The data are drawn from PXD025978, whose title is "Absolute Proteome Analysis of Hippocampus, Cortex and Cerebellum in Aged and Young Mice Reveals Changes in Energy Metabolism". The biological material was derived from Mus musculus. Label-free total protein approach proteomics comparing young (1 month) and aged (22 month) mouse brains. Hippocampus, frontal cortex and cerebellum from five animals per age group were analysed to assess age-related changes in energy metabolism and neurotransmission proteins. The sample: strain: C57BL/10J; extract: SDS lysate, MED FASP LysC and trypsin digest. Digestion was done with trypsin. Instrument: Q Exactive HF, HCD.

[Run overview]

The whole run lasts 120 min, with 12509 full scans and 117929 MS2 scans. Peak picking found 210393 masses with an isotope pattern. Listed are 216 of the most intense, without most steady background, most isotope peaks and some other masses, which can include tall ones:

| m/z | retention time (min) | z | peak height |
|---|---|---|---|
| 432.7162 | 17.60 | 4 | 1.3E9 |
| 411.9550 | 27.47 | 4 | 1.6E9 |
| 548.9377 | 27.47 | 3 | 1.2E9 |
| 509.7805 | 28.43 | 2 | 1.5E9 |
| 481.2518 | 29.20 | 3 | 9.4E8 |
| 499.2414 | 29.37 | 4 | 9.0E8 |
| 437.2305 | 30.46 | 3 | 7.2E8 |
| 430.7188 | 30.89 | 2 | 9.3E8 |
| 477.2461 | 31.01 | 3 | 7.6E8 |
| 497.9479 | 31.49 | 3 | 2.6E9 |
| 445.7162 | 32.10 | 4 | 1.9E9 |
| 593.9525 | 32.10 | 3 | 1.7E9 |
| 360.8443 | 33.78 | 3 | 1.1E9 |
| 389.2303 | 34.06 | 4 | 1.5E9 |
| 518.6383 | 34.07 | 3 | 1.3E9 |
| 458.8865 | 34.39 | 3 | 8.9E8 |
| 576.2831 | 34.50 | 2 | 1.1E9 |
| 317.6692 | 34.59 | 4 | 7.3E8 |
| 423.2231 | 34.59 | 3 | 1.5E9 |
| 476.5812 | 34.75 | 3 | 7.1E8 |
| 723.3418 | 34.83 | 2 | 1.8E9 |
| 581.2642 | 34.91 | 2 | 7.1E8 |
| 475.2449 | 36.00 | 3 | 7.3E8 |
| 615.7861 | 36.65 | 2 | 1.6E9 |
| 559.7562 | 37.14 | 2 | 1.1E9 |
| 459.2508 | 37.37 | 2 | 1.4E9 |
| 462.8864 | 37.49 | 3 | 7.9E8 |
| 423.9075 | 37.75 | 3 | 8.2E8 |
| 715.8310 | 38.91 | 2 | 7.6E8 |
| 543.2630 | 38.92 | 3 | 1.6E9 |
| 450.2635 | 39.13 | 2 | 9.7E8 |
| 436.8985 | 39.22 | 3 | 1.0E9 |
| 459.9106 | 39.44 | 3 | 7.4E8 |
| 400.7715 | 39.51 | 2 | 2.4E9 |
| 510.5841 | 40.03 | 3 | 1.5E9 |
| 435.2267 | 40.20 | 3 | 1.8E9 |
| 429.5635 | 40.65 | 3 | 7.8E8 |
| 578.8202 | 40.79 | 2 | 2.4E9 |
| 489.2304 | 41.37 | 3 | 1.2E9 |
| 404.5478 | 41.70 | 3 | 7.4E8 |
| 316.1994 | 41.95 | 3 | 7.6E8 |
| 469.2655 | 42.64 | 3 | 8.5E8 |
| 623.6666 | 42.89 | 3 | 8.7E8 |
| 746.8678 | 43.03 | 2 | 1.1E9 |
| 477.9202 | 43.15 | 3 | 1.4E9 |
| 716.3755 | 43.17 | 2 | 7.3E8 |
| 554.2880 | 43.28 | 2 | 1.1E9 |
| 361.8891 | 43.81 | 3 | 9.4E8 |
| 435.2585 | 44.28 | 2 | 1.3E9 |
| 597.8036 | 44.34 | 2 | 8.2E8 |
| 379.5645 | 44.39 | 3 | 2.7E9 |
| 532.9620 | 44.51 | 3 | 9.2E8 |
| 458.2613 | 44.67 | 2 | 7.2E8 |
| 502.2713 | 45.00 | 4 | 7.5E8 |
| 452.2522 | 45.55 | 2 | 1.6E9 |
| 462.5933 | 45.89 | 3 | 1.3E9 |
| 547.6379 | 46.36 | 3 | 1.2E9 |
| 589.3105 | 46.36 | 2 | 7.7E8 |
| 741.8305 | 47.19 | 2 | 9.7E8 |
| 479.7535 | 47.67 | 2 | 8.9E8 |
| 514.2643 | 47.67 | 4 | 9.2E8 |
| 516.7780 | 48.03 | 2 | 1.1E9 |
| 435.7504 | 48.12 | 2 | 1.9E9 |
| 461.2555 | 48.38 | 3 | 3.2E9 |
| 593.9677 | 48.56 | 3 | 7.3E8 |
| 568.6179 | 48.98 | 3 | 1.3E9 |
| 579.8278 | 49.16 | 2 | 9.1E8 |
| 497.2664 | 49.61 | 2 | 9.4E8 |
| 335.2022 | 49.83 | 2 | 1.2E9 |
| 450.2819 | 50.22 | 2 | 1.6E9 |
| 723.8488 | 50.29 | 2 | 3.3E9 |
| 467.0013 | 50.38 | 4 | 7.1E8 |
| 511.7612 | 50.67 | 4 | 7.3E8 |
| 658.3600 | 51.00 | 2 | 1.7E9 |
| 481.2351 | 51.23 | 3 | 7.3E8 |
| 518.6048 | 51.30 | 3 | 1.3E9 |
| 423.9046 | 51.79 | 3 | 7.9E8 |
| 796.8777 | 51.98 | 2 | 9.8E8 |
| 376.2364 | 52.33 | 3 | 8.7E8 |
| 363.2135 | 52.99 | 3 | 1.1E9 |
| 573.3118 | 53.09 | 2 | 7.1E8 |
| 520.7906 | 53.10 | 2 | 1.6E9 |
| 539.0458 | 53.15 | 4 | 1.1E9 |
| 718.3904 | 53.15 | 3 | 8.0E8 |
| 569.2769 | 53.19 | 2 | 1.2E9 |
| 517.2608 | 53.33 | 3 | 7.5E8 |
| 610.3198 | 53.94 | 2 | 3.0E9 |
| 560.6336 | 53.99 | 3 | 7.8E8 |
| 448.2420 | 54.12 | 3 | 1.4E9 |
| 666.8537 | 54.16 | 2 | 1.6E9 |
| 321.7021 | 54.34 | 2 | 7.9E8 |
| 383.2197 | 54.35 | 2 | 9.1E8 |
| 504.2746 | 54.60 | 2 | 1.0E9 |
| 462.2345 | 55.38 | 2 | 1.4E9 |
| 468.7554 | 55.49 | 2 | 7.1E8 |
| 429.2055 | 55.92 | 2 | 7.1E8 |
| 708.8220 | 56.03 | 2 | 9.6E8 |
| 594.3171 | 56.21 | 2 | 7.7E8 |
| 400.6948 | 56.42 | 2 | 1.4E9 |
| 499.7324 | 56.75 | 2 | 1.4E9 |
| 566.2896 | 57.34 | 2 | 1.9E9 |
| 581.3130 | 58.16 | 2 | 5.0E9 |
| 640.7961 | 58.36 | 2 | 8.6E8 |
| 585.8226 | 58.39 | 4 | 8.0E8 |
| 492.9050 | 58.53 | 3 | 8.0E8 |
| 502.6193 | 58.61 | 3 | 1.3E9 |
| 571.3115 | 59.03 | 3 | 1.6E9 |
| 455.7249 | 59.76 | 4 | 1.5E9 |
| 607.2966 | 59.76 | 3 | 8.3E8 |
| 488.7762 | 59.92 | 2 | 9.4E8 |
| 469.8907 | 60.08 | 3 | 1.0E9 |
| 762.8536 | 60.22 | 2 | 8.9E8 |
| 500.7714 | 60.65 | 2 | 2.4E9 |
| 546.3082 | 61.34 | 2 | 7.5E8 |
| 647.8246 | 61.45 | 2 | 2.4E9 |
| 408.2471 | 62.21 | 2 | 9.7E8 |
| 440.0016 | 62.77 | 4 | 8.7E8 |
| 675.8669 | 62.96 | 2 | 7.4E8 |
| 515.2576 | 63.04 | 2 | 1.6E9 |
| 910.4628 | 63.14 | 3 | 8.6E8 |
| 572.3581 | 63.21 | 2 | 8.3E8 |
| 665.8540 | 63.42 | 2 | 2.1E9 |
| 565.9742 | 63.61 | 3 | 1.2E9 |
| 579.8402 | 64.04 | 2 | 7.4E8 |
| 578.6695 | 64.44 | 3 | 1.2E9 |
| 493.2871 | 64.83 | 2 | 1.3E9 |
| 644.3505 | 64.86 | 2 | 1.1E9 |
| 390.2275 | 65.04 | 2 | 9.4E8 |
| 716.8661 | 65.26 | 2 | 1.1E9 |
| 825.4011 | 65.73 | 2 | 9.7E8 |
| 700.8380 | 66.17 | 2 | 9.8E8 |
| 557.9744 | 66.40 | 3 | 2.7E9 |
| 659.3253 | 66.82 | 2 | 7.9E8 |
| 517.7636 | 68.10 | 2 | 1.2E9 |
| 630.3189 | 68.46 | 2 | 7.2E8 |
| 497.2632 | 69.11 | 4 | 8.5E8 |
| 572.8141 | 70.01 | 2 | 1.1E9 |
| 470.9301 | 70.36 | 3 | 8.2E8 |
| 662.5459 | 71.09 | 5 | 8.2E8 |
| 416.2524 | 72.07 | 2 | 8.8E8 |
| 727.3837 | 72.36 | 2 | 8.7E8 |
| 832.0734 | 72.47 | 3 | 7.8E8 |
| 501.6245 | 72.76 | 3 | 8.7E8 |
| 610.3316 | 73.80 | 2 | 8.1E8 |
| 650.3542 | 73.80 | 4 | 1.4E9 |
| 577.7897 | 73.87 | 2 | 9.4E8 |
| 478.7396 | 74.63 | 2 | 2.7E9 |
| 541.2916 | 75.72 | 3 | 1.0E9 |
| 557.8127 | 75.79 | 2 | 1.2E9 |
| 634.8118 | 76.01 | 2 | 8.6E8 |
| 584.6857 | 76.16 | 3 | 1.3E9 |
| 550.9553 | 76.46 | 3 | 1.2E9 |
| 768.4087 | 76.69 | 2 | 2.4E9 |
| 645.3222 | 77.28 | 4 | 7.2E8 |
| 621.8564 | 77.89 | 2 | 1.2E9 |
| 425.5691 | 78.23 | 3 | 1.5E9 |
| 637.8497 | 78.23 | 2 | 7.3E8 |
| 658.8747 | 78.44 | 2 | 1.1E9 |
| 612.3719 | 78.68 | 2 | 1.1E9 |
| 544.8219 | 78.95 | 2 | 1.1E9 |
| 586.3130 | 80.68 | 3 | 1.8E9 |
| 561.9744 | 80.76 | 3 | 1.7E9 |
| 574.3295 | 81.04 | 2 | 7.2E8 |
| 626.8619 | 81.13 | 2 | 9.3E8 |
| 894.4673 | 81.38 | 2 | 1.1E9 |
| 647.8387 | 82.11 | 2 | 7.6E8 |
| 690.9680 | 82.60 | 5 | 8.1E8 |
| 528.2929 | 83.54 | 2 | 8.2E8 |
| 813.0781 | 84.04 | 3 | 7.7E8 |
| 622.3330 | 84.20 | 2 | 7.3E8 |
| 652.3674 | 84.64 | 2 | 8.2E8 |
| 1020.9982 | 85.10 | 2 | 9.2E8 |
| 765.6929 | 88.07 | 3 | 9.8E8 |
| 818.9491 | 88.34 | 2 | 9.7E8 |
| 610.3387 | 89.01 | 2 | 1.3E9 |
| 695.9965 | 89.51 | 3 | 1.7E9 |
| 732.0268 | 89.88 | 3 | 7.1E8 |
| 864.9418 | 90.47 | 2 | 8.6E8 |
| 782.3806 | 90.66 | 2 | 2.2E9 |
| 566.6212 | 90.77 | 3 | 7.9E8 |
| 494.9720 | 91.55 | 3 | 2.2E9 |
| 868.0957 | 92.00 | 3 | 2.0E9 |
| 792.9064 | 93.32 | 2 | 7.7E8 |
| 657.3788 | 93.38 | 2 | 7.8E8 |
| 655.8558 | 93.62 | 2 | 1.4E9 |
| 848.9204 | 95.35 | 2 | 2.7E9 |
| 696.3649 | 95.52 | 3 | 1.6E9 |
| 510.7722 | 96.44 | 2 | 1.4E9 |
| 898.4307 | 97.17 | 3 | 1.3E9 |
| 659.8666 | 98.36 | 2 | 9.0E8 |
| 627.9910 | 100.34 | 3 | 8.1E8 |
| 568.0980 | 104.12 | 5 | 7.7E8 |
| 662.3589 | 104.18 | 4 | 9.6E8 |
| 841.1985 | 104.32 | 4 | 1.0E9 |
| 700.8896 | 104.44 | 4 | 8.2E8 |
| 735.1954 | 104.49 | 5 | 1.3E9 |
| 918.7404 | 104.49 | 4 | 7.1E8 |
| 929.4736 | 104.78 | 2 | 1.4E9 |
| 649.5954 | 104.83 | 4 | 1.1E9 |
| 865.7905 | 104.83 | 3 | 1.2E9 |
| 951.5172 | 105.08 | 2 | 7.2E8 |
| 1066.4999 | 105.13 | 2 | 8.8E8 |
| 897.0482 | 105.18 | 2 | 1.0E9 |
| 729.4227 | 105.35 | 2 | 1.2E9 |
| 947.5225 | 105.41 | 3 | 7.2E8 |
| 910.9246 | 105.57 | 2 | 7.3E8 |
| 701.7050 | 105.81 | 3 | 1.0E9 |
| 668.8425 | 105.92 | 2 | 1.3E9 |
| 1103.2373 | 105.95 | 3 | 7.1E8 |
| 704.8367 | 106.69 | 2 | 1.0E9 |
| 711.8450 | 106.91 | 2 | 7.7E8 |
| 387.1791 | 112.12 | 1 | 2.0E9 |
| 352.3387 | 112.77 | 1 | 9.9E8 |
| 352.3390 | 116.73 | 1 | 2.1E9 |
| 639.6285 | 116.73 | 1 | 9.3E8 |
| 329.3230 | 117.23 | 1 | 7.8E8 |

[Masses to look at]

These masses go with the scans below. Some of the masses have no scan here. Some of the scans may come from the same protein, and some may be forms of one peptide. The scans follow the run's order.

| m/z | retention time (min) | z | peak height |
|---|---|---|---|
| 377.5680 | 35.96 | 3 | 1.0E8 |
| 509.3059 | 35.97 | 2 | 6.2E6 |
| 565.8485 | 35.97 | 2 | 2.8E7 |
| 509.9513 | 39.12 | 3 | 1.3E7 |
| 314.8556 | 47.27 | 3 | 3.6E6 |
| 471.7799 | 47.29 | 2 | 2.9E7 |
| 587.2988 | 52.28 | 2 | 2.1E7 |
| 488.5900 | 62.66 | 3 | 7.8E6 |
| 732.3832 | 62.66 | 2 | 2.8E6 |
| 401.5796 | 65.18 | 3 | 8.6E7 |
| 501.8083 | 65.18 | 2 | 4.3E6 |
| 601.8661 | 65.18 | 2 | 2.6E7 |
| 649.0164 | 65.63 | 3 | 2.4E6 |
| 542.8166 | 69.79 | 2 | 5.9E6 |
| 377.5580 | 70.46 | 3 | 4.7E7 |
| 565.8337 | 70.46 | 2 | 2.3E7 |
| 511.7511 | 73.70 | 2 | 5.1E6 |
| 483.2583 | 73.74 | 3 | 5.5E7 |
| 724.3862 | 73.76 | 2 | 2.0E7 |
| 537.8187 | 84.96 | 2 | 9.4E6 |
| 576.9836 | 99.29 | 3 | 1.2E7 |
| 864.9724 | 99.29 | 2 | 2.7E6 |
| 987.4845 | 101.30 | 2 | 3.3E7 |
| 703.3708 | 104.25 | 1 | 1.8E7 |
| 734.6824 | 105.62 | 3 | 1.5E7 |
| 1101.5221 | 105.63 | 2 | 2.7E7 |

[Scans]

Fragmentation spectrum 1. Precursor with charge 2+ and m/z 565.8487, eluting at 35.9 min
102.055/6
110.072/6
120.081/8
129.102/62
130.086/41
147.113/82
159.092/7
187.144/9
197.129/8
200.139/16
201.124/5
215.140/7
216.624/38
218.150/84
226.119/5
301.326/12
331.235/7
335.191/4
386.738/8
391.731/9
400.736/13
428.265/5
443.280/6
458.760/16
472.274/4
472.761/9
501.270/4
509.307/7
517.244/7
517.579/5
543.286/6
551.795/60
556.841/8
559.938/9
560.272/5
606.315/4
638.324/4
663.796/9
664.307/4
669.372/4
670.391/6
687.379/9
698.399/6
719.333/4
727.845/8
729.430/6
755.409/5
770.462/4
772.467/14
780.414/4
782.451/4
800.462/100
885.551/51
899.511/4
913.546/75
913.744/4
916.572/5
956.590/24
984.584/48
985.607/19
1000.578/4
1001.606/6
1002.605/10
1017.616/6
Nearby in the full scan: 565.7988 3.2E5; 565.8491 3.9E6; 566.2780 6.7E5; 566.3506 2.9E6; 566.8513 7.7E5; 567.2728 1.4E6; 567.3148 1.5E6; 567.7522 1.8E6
Possible identities:
1) ITGRLTSAIAK [confident, 99%]
Protein: Cullin-associated NEDD8-dissociated protein 1 (Cand1, Q6ZQ38)
Peaks accounted for: b8 800.462 | y2 218.150 | y1 147.113 | b9 913.546 | y1-H2O 129.102 | a9 885.551 | b10 984.584 | y1-NH3 130.086 | a10 956.590 | y2-H2O 200.139 | a8 772.467 | b8 2+ 400.736 | b8-H2O 2+ 391.731 | a2 187.144 | b2-H2O 197.129 | precursor-H2O 2+ 556.841 | y3 331.235 | y10 2+ 509.307 | b2 215.140 | y10 1017.616 | b7 729.430 | y2-NH3 201.124 | b4 428.265 | y9 916.572 | y10-NH3 1000.578 | b8-H2O 782.451 | y5-NH3 472.274

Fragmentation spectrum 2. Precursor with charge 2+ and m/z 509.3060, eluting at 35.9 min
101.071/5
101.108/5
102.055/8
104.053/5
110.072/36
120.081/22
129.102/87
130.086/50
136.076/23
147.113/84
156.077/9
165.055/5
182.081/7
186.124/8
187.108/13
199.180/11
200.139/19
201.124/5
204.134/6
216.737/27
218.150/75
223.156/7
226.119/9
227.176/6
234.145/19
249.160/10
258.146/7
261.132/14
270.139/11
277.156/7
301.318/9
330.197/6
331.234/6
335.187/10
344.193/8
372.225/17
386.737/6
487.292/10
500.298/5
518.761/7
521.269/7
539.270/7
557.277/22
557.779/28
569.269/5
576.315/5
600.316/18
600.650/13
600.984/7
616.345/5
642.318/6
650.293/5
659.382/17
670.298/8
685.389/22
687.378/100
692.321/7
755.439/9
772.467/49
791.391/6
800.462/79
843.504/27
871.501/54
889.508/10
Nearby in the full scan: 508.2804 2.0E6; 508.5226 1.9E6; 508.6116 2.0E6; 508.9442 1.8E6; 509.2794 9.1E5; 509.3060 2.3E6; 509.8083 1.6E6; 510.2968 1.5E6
Against scan 1, this peptide measures about 113.09 Da lighter. The two peak together, so the shorter may have broken off the longer in the ion source. Recurring here: scan 1's y1, y2 and y3. Shifted by that mass, divided by the ion's charge: scan 1's b7 to 616.345 (b6 here), b8 to 687.378 (b7 here), b8 2+ to 344.193 (b7 2+ here), b9 to 800.462 (b8 here), b10 to 871.501 (b9 here).
Possible identities:
1) TGRLTSAIAK [likely, 70%]
Protein: Cullin-associated NEDD8-dissociated protein 1 (Cand1, Q6ZQ38), if the peptide is right
Peaks accounted for: b7 687.378 | y1-H2O 129.102 | y1 147.113 | b8 800.462 | y2 218.150 | b9 871.501 | y1-NH3 130.086 | a8 772.467 | a9 843.504 | y2-H2O 200.139 | a7 659.382 | b7-H2O 2+ 335.187 | b7 2+ 344.193 | y3 331.234 | imm. K 101.108 | b6 616.345 | precursor-H2O 2+ 500.298 | y2-NH3 201.124

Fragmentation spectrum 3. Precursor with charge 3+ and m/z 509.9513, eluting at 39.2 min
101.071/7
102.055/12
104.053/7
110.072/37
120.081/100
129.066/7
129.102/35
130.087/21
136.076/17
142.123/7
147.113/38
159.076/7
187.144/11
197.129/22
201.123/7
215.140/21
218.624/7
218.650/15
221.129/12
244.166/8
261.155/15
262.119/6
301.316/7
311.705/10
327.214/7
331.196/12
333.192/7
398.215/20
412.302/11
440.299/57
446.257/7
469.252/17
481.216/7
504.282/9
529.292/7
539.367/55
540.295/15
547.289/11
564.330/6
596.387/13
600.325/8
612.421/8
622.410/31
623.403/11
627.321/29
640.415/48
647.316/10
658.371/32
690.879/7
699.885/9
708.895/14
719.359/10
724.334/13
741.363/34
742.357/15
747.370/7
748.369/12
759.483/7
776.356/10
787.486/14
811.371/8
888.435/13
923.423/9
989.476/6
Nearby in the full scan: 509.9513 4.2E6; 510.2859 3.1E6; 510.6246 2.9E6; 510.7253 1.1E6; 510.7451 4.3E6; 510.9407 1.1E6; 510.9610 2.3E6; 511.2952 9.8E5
Possible identities:
1) RVALVTFNSAAHNK [confident, 99%]
Protein: Cullin-associated NEDD8-dissociated protein 1 (Cand1, Q6ZQ38)
Peaks accounted for: b2-NH3 2+ 120.081 | b4 440.299 | b5 539.367 | b6 640.415 | y1 147.113 | imm. H 110.072 | y1-H2O 129.102 | y7 741.363 | b6-H2O 622.410 | y6 627.321 | y1-NH3 130.087 | y3 398.215 | y4 469.252 | y2 261.155 | b7 787.486 | y8 888.435 | y7-NH3 724.334 | a4 412.302 | b6-H2O 2+ 311.705 | a6 612.421 | a7 759.483 | internal VT 201.123 | internal SA 159.076 | b3 327.214 | internal FN 262.119 | y9 989.476

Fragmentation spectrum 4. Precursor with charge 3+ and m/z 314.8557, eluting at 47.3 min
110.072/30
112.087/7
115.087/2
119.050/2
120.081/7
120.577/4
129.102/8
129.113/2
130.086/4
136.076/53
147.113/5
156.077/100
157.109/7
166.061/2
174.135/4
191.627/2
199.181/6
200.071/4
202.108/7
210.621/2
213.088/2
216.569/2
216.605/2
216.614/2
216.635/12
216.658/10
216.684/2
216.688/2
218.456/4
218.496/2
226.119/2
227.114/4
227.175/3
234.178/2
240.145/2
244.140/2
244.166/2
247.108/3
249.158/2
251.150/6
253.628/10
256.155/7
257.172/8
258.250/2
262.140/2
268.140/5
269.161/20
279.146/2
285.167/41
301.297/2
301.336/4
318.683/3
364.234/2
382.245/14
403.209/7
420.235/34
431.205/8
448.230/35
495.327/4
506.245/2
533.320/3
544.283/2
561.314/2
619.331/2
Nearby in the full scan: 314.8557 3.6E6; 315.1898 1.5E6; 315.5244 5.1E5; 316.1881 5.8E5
Possible identities:
1) RQYLLLH [confident, 98%]
Protein: Cullin-associated NEDD8-dissociated protein 1 (Cand1, Q6ZQ38) (or a close relative)
Peaks accounted for: y1 156.077 | imm. Y 136.076 | b2 285.167 | b3 448.230 | a3 420.235 | imm. H 110.072 | y2 269.161 | y3 382.245 | a2 257.172 | b3-NH3 431.205 | imm. R-NH3 112.087 | internal LL-CO 199.181 | y2-H2O 251.150 | b2-NH3 268.140 | y4 495.327 | a4 533.320 | internal LL 227.175 | y3-H2O 364.234 | a1 129.113 | b4 561.314 | b4-NH3 544.283 | y3 2+ 191.627

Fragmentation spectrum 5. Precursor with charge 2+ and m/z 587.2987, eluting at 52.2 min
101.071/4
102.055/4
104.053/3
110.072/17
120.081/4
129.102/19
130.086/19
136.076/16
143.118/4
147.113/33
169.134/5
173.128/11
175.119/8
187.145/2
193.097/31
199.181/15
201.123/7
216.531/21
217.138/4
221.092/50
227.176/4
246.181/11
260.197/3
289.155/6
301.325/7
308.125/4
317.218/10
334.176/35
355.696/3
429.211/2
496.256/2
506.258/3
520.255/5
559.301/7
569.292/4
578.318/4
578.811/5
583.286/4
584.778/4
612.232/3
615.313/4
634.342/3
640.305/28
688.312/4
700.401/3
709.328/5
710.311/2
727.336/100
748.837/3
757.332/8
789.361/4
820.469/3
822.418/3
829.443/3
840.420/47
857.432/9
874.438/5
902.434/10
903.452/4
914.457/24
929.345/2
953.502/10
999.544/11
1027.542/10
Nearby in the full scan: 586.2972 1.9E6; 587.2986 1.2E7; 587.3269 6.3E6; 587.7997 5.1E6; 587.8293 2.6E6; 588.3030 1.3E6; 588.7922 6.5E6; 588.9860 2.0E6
Possible identities:
1) GYLISGSSYAR [confident, 99%]
Protein: Cullin-associated NEDD8-dissociated protein 1 (Cand1, Q6ZQ38)
Peaks accounted for: y7 727.336 | b2 221.092 | y8 840.420 | b3 334.176 | a2 193.097 | y6 640.305 | imm. Y 136.076 | internal LI-CO 199.181 | internal IS-CO 173.128 | y9 953.502 | y1 175.119 | internal IS 201.123 | y7-H2O 709.328 | y5 583.286 | internal LI 227.176 | y8-H2O 822.418 | y4 496.256 | y7-NH3 710.311
Probable second peptide in the scan: RDELTLEGIK (2+, m/z 587.33): y1 147.113 | y2 260.197 | y3 317.218 | b5 615.313 | b7 857.432 | b8 914.457 | b9 1027.542

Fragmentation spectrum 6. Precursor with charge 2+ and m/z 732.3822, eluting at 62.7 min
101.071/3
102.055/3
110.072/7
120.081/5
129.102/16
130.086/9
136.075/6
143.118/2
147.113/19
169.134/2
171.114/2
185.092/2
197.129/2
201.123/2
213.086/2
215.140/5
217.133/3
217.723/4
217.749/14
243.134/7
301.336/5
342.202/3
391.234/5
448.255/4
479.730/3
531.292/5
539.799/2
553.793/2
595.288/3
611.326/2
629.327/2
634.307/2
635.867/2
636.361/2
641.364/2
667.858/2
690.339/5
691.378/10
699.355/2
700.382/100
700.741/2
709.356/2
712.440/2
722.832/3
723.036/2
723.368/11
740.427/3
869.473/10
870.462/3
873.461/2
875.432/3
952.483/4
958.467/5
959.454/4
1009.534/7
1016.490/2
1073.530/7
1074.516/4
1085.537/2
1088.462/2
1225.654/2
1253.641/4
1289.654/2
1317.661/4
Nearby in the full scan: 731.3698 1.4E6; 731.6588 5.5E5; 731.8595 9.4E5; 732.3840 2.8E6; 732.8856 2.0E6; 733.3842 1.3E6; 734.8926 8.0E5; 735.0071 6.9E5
Possible identities:
1) ELIREVEM(ox)GPFK [confident, 99%]
Protein: Cullin-associated NEDD8-dissociated protein 1 (Cand1, Q6ZQ38)
Peaks accounted for: precursor-CH4SO 2+ 700.382 | y1 147.113 | y1-H2O 129.102 | precursor-H2O 2+ 723.368 | b7 869.473 | y1-NH3 130.086 | b9 1073.530 | b2 243.134 | b9-CH4SO 1009.534 | y3 391.234 | y5-CH4SO 531.292 | a2 215.140 | imm. F 120.081 | y4 448.255 | b11 1317.661 | a1 102.055 | b6 740.427 | y5 595.288 | b8 1016.490 | b5 641.364 | a11 1289.654 | y10 2+ 611.326 | y11 2+ 667.858 | a6 712.440

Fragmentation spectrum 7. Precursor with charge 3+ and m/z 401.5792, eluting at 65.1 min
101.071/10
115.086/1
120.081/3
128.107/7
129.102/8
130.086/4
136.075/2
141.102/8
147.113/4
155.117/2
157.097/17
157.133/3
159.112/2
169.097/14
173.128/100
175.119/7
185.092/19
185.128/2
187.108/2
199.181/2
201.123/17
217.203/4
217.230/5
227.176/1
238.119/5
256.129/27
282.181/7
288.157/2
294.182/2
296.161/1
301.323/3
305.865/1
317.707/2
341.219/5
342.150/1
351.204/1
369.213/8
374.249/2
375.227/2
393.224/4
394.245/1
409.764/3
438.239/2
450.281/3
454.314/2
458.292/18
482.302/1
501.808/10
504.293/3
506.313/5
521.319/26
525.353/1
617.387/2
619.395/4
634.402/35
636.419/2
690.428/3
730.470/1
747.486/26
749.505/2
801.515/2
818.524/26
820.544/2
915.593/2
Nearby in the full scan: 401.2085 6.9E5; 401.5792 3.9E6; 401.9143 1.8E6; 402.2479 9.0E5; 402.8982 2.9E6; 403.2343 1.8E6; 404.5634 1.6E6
Possible identities:
1) TVSPALIARFK [confident, 99%]
Protein: Cullin-associated NEDD8-dissociated protein 1 (Cand1, Q6ZQ38)
Peaks accounted for: a2 173.128 | y5 634.402 | internal SPA 256.129 | y6 747.486 | y4 521.319 | y7 818.524 | internal SP 185.092 | y8 2+ 458.292 | internal SP-CO 157.097 | b2 201.123 | internal PA 169.097 | y9 2+ 501.808 | y1-H2O 129.102 | internal PA-CO 141.102 | internal SPAL 369.213 | internal PAL 282.181 | internal SPA-H2O 238.119 | y1 147.113 | y1-NH3 130.086 | imm. F 120.081 | internal AL-CO 157.133 | y3 450.281 | y7 2+ 409.764 | y4-NH3 504.293 | internal LI-CO 199.181 | internal AL 185.128 | b3 288.157 | y2 294.182 | internal LIAR 454.314 | y5 2+ 317.707 | b5-H2O 438.239 | internal VS 187.108 | y6 2+ 374.249 | internal VS-CO 159.112 | y8 3+ 305.865 | internal LI 227.176

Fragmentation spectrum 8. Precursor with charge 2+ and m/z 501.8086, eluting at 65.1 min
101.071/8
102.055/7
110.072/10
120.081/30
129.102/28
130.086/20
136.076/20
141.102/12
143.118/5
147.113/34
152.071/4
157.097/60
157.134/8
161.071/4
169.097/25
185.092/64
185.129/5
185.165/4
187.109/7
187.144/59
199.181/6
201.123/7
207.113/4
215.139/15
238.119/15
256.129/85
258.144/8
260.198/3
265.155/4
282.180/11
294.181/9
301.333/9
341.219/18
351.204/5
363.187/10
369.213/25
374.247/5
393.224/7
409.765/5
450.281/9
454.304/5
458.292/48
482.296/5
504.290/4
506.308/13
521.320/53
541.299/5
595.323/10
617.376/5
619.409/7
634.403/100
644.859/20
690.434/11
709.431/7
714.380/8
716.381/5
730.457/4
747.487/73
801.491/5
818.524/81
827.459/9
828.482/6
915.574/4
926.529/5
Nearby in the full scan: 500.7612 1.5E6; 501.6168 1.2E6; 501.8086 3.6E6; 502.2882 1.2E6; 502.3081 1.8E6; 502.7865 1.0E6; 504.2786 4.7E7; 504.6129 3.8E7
Against scan 7, the neutral mass is about 200.11 Da lighter. The two peak together, so the shorter may have broken off the longer in the ion source. The peaks in common include scan 7's y3, y4, y5, y6, y6 2+, y7, y7 2+ and y8 2+.
Possible identities:
1) SPALIARFK [confident, 99%]
Protein: Cullin-associated NEDD8-dissociated protein 1 (Cand1, Q6ZQ38)
Peaks accounted for: y5 634.403 | b3 256.129 | y7 818.524 | y6 747.487 | b2 185.092 | a2 157.097 | y4 521.320 | y8 2+ 458.292 | y1 147.113 | imm. F 120.081 | y1-H2O 129.102 | internal PA 169.097 | b4 369.213 | y1-NH3 130.086 | a4 341.219 | b3-H2O 238.119 | internal PA-CO 141.102 | internal PAL 282.180 | y3 450.281 | y2 294.181 | internal AL-CO 157.134 | b7 709.431 | a5 454.304 | y5-NH3 617.376 | b5 482.296 | internal AL 185.129 | b4-H2O 351.204 | y7-NH3 801.491 | y6 2+ 374.247 | y7 2+ 409.765 | y4-NH3 504.290 | y8 915.574 | y6-NH3 730.457

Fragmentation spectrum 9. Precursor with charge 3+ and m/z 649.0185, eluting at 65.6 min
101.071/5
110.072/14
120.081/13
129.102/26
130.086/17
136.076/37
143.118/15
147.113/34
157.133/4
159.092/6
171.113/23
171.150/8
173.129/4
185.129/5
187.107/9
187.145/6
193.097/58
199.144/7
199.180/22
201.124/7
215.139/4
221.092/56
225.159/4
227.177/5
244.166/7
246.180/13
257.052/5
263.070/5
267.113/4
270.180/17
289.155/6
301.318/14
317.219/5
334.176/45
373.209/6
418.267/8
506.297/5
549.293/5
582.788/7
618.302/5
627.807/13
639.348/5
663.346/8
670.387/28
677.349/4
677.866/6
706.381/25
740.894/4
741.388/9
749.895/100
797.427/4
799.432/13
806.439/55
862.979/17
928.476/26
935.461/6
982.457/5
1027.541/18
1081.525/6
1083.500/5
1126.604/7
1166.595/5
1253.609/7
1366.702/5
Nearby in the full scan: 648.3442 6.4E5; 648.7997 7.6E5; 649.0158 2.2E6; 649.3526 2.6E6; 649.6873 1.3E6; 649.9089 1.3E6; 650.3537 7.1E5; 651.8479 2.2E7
Possible identities:
1) GYLISGSSYARSSVVTAVK [confident, 99%]
Protein: Cullin-associated NEDD8-dissociated protein 1 (Cand1, Q6ZQ38)
Peaks accounted for: y15 2+ 749.895 | a2 193.097 | b2 221.092 | y16 2+ 806.439 | b3 334.176 | imm. Y 136.076 | y1 147.113 | y1-H2O 129.102 | y14 2+ 706.381 | internal AV 171.113 | internal LI-CO 199.180 | y1-NH3 130.086 | y17 2+ 862.979 | internal AV-CO 143.118 | y2 246.180 | internal SV 187.107 | y15-NH3 2+ 741.388 | internal VV-CO 171.150 | y4 418.267 | y4-NH3 2+ 201.124 | internal VV 199.144 | y13 2+ 677.866 | internal SSVV 373.209 | y3 317.219 | internal LI 227.177 | y16-H2O 2+ 797.427 | y15-H2O 2+ 740.894

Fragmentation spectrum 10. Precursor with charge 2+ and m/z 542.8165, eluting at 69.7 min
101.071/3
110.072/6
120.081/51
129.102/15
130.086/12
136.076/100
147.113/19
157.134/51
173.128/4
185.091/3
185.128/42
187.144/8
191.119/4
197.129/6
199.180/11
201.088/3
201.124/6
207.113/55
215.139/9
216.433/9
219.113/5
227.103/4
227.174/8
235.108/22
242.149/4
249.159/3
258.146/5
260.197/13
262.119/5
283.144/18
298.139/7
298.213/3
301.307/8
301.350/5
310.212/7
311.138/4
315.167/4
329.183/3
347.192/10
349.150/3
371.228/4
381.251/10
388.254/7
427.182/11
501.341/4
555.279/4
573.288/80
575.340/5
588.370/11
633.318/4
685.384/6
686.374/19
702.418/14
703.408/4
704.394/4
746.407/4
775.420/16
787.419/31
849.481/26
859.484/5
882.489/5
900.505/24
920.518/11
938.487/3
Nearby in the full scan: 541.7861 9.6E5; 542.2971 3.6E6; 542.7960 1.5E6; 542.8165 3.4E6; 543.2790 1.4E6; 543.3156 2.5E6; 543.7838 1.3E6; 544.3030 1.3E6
Possible identities:
1) ALLTIPEAEK [confident, 99%]
Protein: Cullin-associated NEDD8-dissociated protein 1 (Cand1, Q6ZQ38)
Peaks accounted for: y5 573.288 | a2 157.134 | b2 185.128 | y7 787.419 | y8 900.505 | y1 147.113 | y6 686.374 | y1-H2O 129.102 | y1-NH3 130.086 | internal PEAE 427.182 | y3 347.192 | b4-H2O 381.251 | internal PEA 298.139 | y8-H2O 882.489 | y2-H2O 258.146 | y5-H2O 555.279 | y3-H2O 329.183 | b3 298.213

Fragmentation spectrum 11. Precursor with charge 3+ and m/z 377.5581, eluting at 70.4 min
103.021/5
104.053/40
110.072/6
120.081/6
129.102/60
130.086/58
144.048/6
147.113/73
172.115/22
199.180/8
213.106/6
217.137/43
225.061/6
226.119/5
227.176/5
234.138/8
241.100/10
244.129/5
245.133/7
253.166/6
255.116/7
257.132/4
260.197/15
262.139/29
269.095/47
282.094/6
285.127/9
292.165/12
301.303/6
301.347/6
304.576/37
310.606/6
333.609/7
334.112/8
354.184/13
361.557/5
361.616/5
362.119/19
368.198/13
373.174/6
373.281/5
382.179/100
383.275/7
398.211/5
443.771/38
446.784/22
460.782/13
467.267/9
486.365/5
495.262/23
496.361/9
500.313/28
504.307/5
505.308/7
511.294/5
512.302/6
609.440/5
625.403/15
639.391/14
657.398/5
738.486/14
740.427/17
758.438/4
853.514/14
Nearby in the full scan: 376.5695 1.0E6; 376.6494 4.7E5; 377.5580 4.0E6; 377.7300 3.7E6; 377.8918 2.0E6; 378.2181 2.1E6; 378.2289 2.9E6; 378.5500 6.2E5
Possible identities:
1) MILRLLEDK [confident, 99%]
Protein: Cullin-associated NEDD8-dissociated protein 1 (Cand1, Q6ZQ38)
Peaks accounted for: y1 147.113 | y1-H2O 129.102 | y1-NH3 130.086 | a2 217.137 | imm. M 104.053 | y7 2+ 443.771 | y2 262.139 | y8 2+ 500.313 | internal ILRL 496.361 | b2 245.133 | internal ILR 383.275 | y3-H2O 373.174 | y2-H2O 244.129

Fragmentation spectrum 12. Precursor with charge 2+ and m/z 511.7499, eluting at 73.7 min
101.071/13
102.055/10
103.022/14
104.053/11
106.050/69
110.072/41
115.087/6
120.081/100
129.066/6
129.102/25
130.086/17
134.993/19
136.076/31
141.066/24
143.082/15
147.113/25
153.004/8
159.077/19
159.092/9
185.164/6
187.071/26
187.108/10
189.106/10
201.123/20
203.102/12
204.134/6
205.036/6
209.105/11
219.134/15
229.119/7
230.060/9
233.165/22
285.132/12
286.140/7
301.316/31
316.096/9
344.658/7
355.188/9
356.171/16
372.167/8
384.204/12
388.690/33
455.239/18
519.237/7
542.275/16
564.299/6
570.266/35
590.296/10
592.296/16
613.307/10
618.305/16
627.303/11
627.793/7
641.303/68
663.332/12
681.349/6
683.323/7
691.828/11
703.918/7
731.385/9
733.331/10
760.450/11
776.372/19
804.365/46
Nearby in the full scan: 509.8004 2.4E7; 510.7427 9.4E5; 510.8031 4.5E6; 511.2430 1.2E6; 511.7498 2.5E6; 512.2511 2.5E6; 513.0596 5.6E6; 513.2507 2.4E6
Possible identities:
1) ADVFHAYLS [confident, 99%]
Protein: Cullin-associated NEDD8-dissociated protein 1 (Cand1, Q6ZQ38)
Peaks accounted for: imm. F 120.081 | y1 106.050 | b6 641.303 | b7 804.365 | imm. H 110.072 | b5 570.266 | imm. Y 136.076 | b2 187.071 | y2-H2O 201.123 | a7 776.372 | a2 159.077 | internal VFHA 455.239 | internal FHA 356.171 | a5 542.275 | y2 219.134 | internal FH 285.132 | internal VFH 384.204 | internal HA 209.105 | y5 590.296 | a6 613.307 | internal HAY 372.167 | internal FHAY 519.237 | b3 286.140

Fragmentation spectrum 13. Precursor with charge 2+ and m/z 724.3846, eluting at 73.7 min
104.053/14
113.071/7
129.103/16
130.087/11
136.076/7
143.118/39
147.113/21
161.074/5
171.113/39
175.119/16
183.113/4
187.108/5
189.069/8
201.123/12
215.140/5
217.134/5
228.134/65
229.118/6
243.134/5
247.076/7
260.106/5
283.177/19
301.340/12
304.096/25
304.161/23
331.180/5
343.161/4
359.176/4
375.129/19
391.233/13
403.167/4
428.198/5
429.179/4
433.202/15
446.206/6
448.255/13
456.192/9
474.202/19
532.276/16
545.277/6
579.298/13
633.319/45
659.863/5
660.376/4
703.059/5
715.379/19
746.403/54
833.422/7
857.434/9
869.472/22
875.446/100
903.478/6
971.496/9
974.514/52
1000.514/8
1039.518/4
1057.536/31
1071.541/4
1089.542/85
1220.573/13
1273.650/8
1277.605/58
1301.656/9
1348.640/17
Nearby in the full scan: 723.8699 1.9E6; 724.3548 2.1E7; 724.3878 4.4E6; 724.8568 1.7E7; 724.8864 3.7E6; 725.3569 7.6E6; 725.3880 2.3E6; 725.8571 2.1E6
Compared with scan 6, the neutral mass is about 16.00 Da lighter. The peaks in common include that scan's b2, b7, y1, y3 and y4. Shifted by that mass, divided by the ion's charge: scan 6's b8 to 1000.514, b9 to 1057.536, b11 to 1301.656, y5 to 579.298, y11 2+ to 659.863.
Possible identities:
1) ELIREVEMGPFK [confident, 99%]
Protein: Cullin-associated NEDD8-dissociated protein 1 (Cand1, Q6ZQ38)
Peaks accounted for: b9 1057.536 | b7 869.472 | y1 147.113 | precursor-H2O 2+ 715.379 | y1-H2O 129.103 | imm. M 104.053 | y4 448.255 | y5 579.298 | y3 391.233 | y1-NH3 130.087 | b11 1301.656 | b8 1000.514 | a2 215.140 | b2 243.134 | y11 2+ 659.863 | b9-H2O 1039.518
Probable second peptide in the scan: VAGMDVELTVEER (2+, m/z 724.36): b2 171.113 | y1 175.119 | b3 228.134 | y2 304.161 | b4 359.176 | y3 433.202 | b5 474.202 | y4 532.276 | y5 633.319 | y6 746.403 | y7 875.446 | y8 974.514 | y9 1089.542 | y11 1277.605 | y12 1348.640

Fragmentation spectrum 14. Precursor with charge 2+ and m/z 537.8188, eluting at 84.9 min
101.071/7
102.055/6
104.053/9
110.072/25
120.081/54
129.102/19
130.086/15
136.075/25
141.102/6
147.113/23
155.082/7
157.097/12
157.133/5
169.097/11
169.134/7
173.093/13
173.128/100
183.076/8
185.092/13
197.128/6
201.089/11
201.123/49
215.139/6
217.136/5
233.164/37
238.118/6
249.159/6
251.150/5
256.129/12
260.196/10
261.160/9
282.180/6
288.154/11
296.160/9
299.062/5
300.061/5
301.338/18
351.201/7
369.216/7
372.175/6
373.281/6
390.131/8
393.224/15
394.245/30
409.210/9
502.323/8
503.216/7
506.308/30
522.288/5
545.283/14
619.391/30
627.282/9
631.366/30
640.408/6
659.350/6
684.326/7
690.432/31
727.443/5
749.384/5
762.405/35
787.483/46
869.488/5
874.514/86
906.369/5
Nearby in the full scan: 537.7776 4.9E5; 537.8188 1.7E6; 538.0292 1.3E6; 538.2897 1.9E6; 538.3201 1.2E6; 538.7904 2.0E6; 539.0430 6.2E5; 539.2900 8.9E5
Compared with scan 7, the neutral mass is about 128.09 Da lighter. The peaks in common include that scan's b2 and b3. Moved by the same mass, divided by the ion's charge: that scan's y4 to 393.224 (y3 here), y5 to 506.308 (y4 here), y6 to 619.391 (y5 here), y7 to 690.432 (y6 here), y8 2+ to 394.245 (y7 2+ here).
Possible identities:
1) TVSPALIARF [confident, 99%]
Protein: Cullin-associated NEDD8-dissociated protein 1 (Cand1, Q6ZQ38)
Peaks accounted for: a2 173.128 | y8 874.514 | imm. F 120.081 | b2 201.123 | y7 787.483 | y6 690.432 | y5 619.391 | y4 506.308 | y7 2+ 394.245 | y3 393.224 | internal SP 185.092 | internal SP-CO 157.097 | internal SPA 256.129 | internal PA 169.097 | b3 288.154 | internal SPAL 369.216 | internal SPA-H2O 238.118 | internal PA-CO 141.102 | internal PAL 282.180

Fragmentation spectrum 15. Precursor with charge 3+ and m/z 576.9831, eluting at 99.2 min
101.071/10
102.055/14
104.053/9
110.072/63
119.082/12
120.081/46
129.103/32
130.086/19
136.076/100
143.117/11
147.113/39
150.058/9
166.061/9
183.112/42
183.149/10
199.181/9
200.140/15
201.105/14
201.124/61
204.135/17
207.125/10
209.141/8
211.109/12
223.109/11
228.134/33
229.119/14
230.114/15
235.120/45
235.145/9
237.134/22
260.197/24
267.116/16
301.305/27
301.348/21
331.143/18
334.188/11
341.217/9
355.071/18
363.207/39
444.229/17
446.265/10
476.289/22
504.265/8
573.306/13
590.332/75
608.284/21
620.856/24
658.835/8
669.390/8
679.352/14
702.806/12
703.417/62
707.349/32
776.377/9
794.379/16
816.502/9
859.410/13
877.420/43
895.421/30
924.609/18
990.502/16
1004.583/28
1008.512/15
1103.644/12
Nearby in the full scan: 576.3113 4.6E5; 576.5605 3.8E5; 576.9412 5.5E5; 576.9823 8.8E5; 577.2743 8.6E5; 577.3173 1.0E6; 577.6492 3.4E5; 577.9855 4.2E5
Possible identities:
1) EVYPHVSTIINICLK [confident, 99%]
Protein: Cullin-associated NEDD8-dissociated protein 1 (Cand1, Q6ZQ38)
Peaks accounted for: imm. Y 136.076 | y5 590.332 | imm. H 110.072 | y6 703.417 | a2 201.124 | internal PH 235.120 | y1 147.113 | y3 363.207 | internal IN 228.134 | b6-H2O 707.349 | y1-H2O 129.103 | b8-H2O 895.421 | y9 1004.583 | y11 2+ 620.856 | y2 260.197 | internal HV 237.134 | y4 476.289 | b5-H2O 608.284 | y1-NH3 130.086 | internal NIC 331.143 | internal INIC 444.229 | b7-H2O 794.379 | b9-H2O 1008.512 | internal IN-CO 200.140 | a1 102.055 | b2 229.119 | y5-NH3 573.306 | y10 1103.644 | b2-H2O 211.109 | internal PHV 334.188 | internal PH-CO 207.125 | y7 816.502 | internal IIN 341.217 | y12 2+ 669.390 | internal HV-CO 209.141

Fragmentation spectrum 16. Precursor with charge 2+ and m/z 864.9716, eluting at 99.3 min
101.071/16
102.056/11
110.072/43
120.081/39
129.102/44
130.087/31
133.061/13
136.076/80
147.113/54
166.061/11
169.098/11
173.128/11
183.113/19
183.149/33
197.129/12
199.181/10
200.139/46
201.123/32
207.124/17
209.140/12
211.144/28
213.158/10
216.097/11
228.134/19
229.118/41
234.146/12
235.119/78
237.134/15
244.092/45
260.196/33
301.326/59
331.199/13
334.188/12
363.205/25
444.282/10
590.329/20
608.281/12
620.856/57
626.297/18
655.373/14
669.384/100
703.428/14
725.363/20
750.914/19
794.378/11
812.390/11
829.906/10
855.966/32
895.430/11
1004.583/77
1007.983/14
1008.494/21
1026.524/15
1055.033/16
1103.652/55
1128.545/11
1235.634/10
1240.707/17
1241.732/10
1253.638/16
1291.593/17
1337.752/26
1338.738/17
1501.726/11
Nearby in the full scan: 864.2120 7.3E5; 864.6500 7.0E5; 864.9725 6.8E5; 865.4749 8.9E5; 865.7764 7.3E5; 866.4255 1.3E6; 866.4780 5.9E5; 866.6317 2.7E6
The same neutral mass as scan 15, in a different charge state and at about the same time. The peaks in common include scan 15's y2, y3, y5, y6, y9, y10, y11 2+ and y12 2+.
Possible identities:
1) EVYPHVSTIINICLK [confident, 99%]
Protein: Cullin-associated NEDD8-dissociated protein 1 (Cand1, Q6ZQ38)
Peaks accounted for: y12 2+ 669.384 | imm. Y 136.076 | internal PH 235.119 | y9 1004.583 | y11 2+ 620.856 | y10 1103.652 | y1 147.113 | internal IN-CO 200.139 | y1-H2O 129.102 | imm. H 110.072 | b2 229.118 | y2 260.196 | precursor-H2O 2+ 855.966 | a2 201.123 | y1-NH3 130.087 | y12 1337.752 | y3 363.205 | y5 590.329 | b6 725.363 | internal IN 228.134 | y13 2+ 750.914 | b5 626.297 | y11 1240.707 | internal PH-CO 207.124 | b11 1253.638 | b9 1026.524 | internal HV 237.134 | y6 703.428 | internal PHV 334.188 | internal HV-CO 209.140 | b5-H2O 608.281 | b8-H2O 895.430 | a1 102.056 | b7 812.390 | b7-H2O 794.378 | b11-H2O 1235.634

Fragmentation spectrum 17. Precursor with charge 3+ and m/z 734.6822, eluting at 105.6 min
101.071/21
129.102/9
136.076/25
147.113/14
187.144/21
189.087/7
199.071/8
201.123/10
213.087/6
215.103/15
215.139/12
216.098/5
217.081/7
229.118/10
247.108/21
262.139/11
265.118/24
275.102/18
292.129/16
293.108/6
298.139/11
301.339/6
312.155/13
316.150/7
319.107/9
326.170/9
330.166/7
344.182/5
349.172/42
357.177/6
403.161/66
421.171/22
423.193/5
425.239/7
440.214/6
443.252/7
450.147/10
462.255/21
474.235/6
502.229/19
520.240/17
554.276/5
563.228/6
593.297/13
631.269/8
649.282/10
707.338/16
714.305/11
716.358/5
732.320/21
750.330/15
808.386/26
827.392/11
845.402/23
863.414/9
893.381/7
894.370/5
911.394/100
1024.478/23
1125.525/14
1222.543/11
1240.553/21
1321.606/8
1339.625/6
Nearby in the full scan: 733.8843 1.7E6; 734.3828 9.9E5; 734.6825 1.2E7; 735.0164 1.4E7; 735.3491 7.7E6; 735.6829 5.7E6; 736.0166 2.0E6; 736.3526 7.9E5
Possible identities:
1) EYQVETIVDTLCTNMLSDK [confident, 99%]
Protein: Cullin-associated NEDD8-dissociated protein 1 (Cand1, Q6ZQ38)
Peaks accounted for: y8 911.394 | b3-H2O 403.161 | y3 349.172 | y7 808.386 | imm. Y 136.076 | a2 265.118 | b7-H2O 845.402 | y9 1024.478 | b3 421.171 | imm. Q 101.071 | y4 462.255 | internal TI-CO 187.144 | b6-H2O 732.320 | y11 1240.553 | b4-H2O 502.229 | b2-H2O 275.102 | b4 520.240 | internal YQ 292.129 | y6 707.338 | b6 750.330 | internal VD 215.103 | y1 147.113 | y10 1125.525 | y5 593.297 | internal VET-H2O 312.155 | internal TI 215.139 | y11-H2O 1222.543 | y2 262.139 | internal VDT-H2O 298.139 | internal LS 201.123 | internal CTNM 450.147 | internal VE 229.118 | b5 649.282 | internal ETI-H2O 326.170 | b7 863.414 | y1-H2O 129.102 | internal CTN 319.107 | y12-H2O 1321.606 | internal DT-H2O 199.071 | b5-H2O 631.269 | internal VET 330.166 | internal VDT 316.150 | internal VETI 443.252 | internal DT 217.081 | y8-H2O 893.381 | internal DT-CO 189.087 | y12 1339.625 | internal QVE 357.177 | internal ETI 344.182 | y8-NH3 894.370 | internal TN 216.098

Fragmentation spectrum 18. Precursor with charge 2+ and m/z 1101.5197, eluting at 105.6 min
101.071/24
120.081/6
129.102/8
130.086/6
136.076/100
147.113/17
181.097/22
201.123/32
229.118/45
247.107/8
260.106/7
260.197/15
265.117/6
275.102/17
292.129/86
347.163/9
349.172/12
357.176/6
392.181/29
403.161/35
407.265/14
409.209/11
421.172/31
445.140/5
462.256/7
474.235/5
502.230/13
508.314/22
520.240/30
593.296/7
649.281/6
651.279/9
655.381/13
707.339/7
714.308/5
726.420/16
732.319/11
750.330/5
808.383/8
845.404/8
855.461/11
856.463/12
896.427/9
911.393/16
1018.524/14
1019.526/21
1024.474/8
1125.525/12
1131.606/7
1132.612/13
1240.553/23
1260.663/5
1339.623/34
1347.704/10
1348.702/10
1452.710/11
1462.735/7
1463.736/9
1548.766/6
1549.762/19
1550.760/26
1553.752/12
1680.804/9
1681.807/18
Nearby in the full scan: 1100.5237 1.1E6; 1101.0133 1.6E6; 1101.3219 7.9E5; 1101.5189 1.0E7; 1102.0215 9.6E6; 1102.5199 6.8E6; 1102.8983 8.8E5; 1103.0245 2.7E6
The same neutral mass as scan 17, at another charge and at about the same time. Shared peaks include scan 17's y5, y6, y7, y8, y9, y10, y11 and y12.
Possible identities:
1) EYQVETIVDTLCTNMLSDK [confident, 99%]
Protein: Cullin-associated NEDD8-dissociated protein 1 (Cand1, Q6ZQ38)
Peaks accounted for: imm. Y 136.076 | internal YQ 292.129 | b3-H2O 403.161 | y12 1339.623 | internal LS 201.123 | b3 421.172 | b4 520.240 | imm. Q 101.071 | y11 1240.553 | b2-H2O 275.102 | y1 147.113 | y8 911.393 | b4-H2O 502.230 | y14 1553.752 | y10 1125.525 | y3 349.172 | b6-H2O 732.319 | y13 1452.710 | b7-H2O 845.404 | y9 1024.474 | y7 808.383 | y1-H2O 129.102 | y4 462.256 | y5 593.296 | y6 707.339 | a2 265.117 | internal QVE 357.176 | y1-NH3 130.086 | b5 649.281 | b6 750.330
Probable second peptide in the scan: DLYQMSDSQLYEAFTFLK (2+, m/z 1100.02): b2 229.118 | y2 260.197 | b3 392.181 | y3 407.265 | y4 508.314 | b5 651.279 | y5 655.381 | y6 726.420 | y7 855.461 | y8 1018.524 | y9 1131.606 | y13 1548.766

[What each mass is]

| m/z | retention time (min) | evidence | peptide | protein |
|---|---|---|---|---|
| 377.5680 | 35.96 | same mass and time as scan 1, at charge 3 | ITGRLTSAIAK | Cand1 |
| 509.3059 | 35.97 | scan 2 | TGRLTSAIAK (uncertain) | Cand1, if the peptide is right |
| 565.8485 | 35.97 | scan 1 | ITGRLTSAIAK | Cand1 |
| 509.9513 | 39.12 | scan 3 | RVALVTFNSAAHNK | Cand1 |
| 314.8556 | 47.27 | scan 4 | RQYLLLH | Cand1 (or a close relative) |
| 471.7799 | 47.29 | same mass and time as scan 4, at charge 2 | RQYLLLH | Cand1 (or a close relative) |
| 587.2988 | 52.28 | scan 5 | GYLISGSSYAR | Cand1 |
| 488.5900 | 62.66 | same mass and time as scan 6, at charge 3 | ELIREVEM(ox)GPFK | Cand1 |
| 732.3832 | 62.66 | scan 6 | ELIREVEM(ox)GPFK | Cand1 |
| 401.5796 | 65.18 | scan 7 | TVSPALIARFK | Cand1 |
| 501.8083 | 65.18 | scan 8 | SPALIARFK | Cand1 |
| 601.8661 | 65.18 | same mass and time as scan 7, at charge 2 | TVSPALIARFK | Cand1 |
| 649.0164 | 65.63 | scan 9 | GYLISGSSYARSSVVTAVK | Cand1 |
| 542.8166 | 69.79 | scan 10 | ALLTIPEAEK | Cand1 |
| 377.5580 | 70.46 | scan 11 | MILRLLEDK | Cand1 |
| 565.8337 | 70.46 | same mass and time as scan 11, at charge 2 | MILRLLEDK | Cand1 |
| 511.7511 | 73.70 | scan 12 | ADVFHAYLS | Cand1 |
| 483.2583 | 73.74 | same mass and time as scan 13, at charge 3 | ELIREVEMGPFK | Cand1 |
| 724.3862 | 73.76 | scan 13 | ELIREVEMGPFK | Cand1 |
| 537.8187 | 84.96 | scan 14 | TVSPALIARF | Cand1 |
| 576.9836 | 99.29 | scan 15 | EVYPHVSTIINICLK | Cand1 |
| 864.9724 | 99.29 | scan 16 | EVYPHVSTIINICLK | Cand1 |
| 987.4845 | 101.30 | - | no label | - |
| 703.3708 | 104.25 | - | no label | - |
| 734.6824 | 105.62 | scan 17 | EYQVETIVDTLCTNMLSDK | Cand1 |
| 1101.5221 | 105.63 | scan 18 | EYQVETIVDTLCTNMLSDK | Cand1 |

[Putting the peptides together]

- Scans 1, 3, 4, 5, 6, 7, 8, 9, 10, 11, 12, 13, 14, 15, 16, 17 and 18: 14 peptides of Cullin-associated NEDD8-dissociated protein 1 (Cand1, Q6ZQ38). These scans cover residues 52-60, 81-99, 134-144, 289-303, 374-384, 392-400, 905-911, 972-990, 1024-1037, 1061-1072 and 1182-1191 of its 1230 residues. 1 of the peptides could also come from a close relative. Scan 2 may belong here too.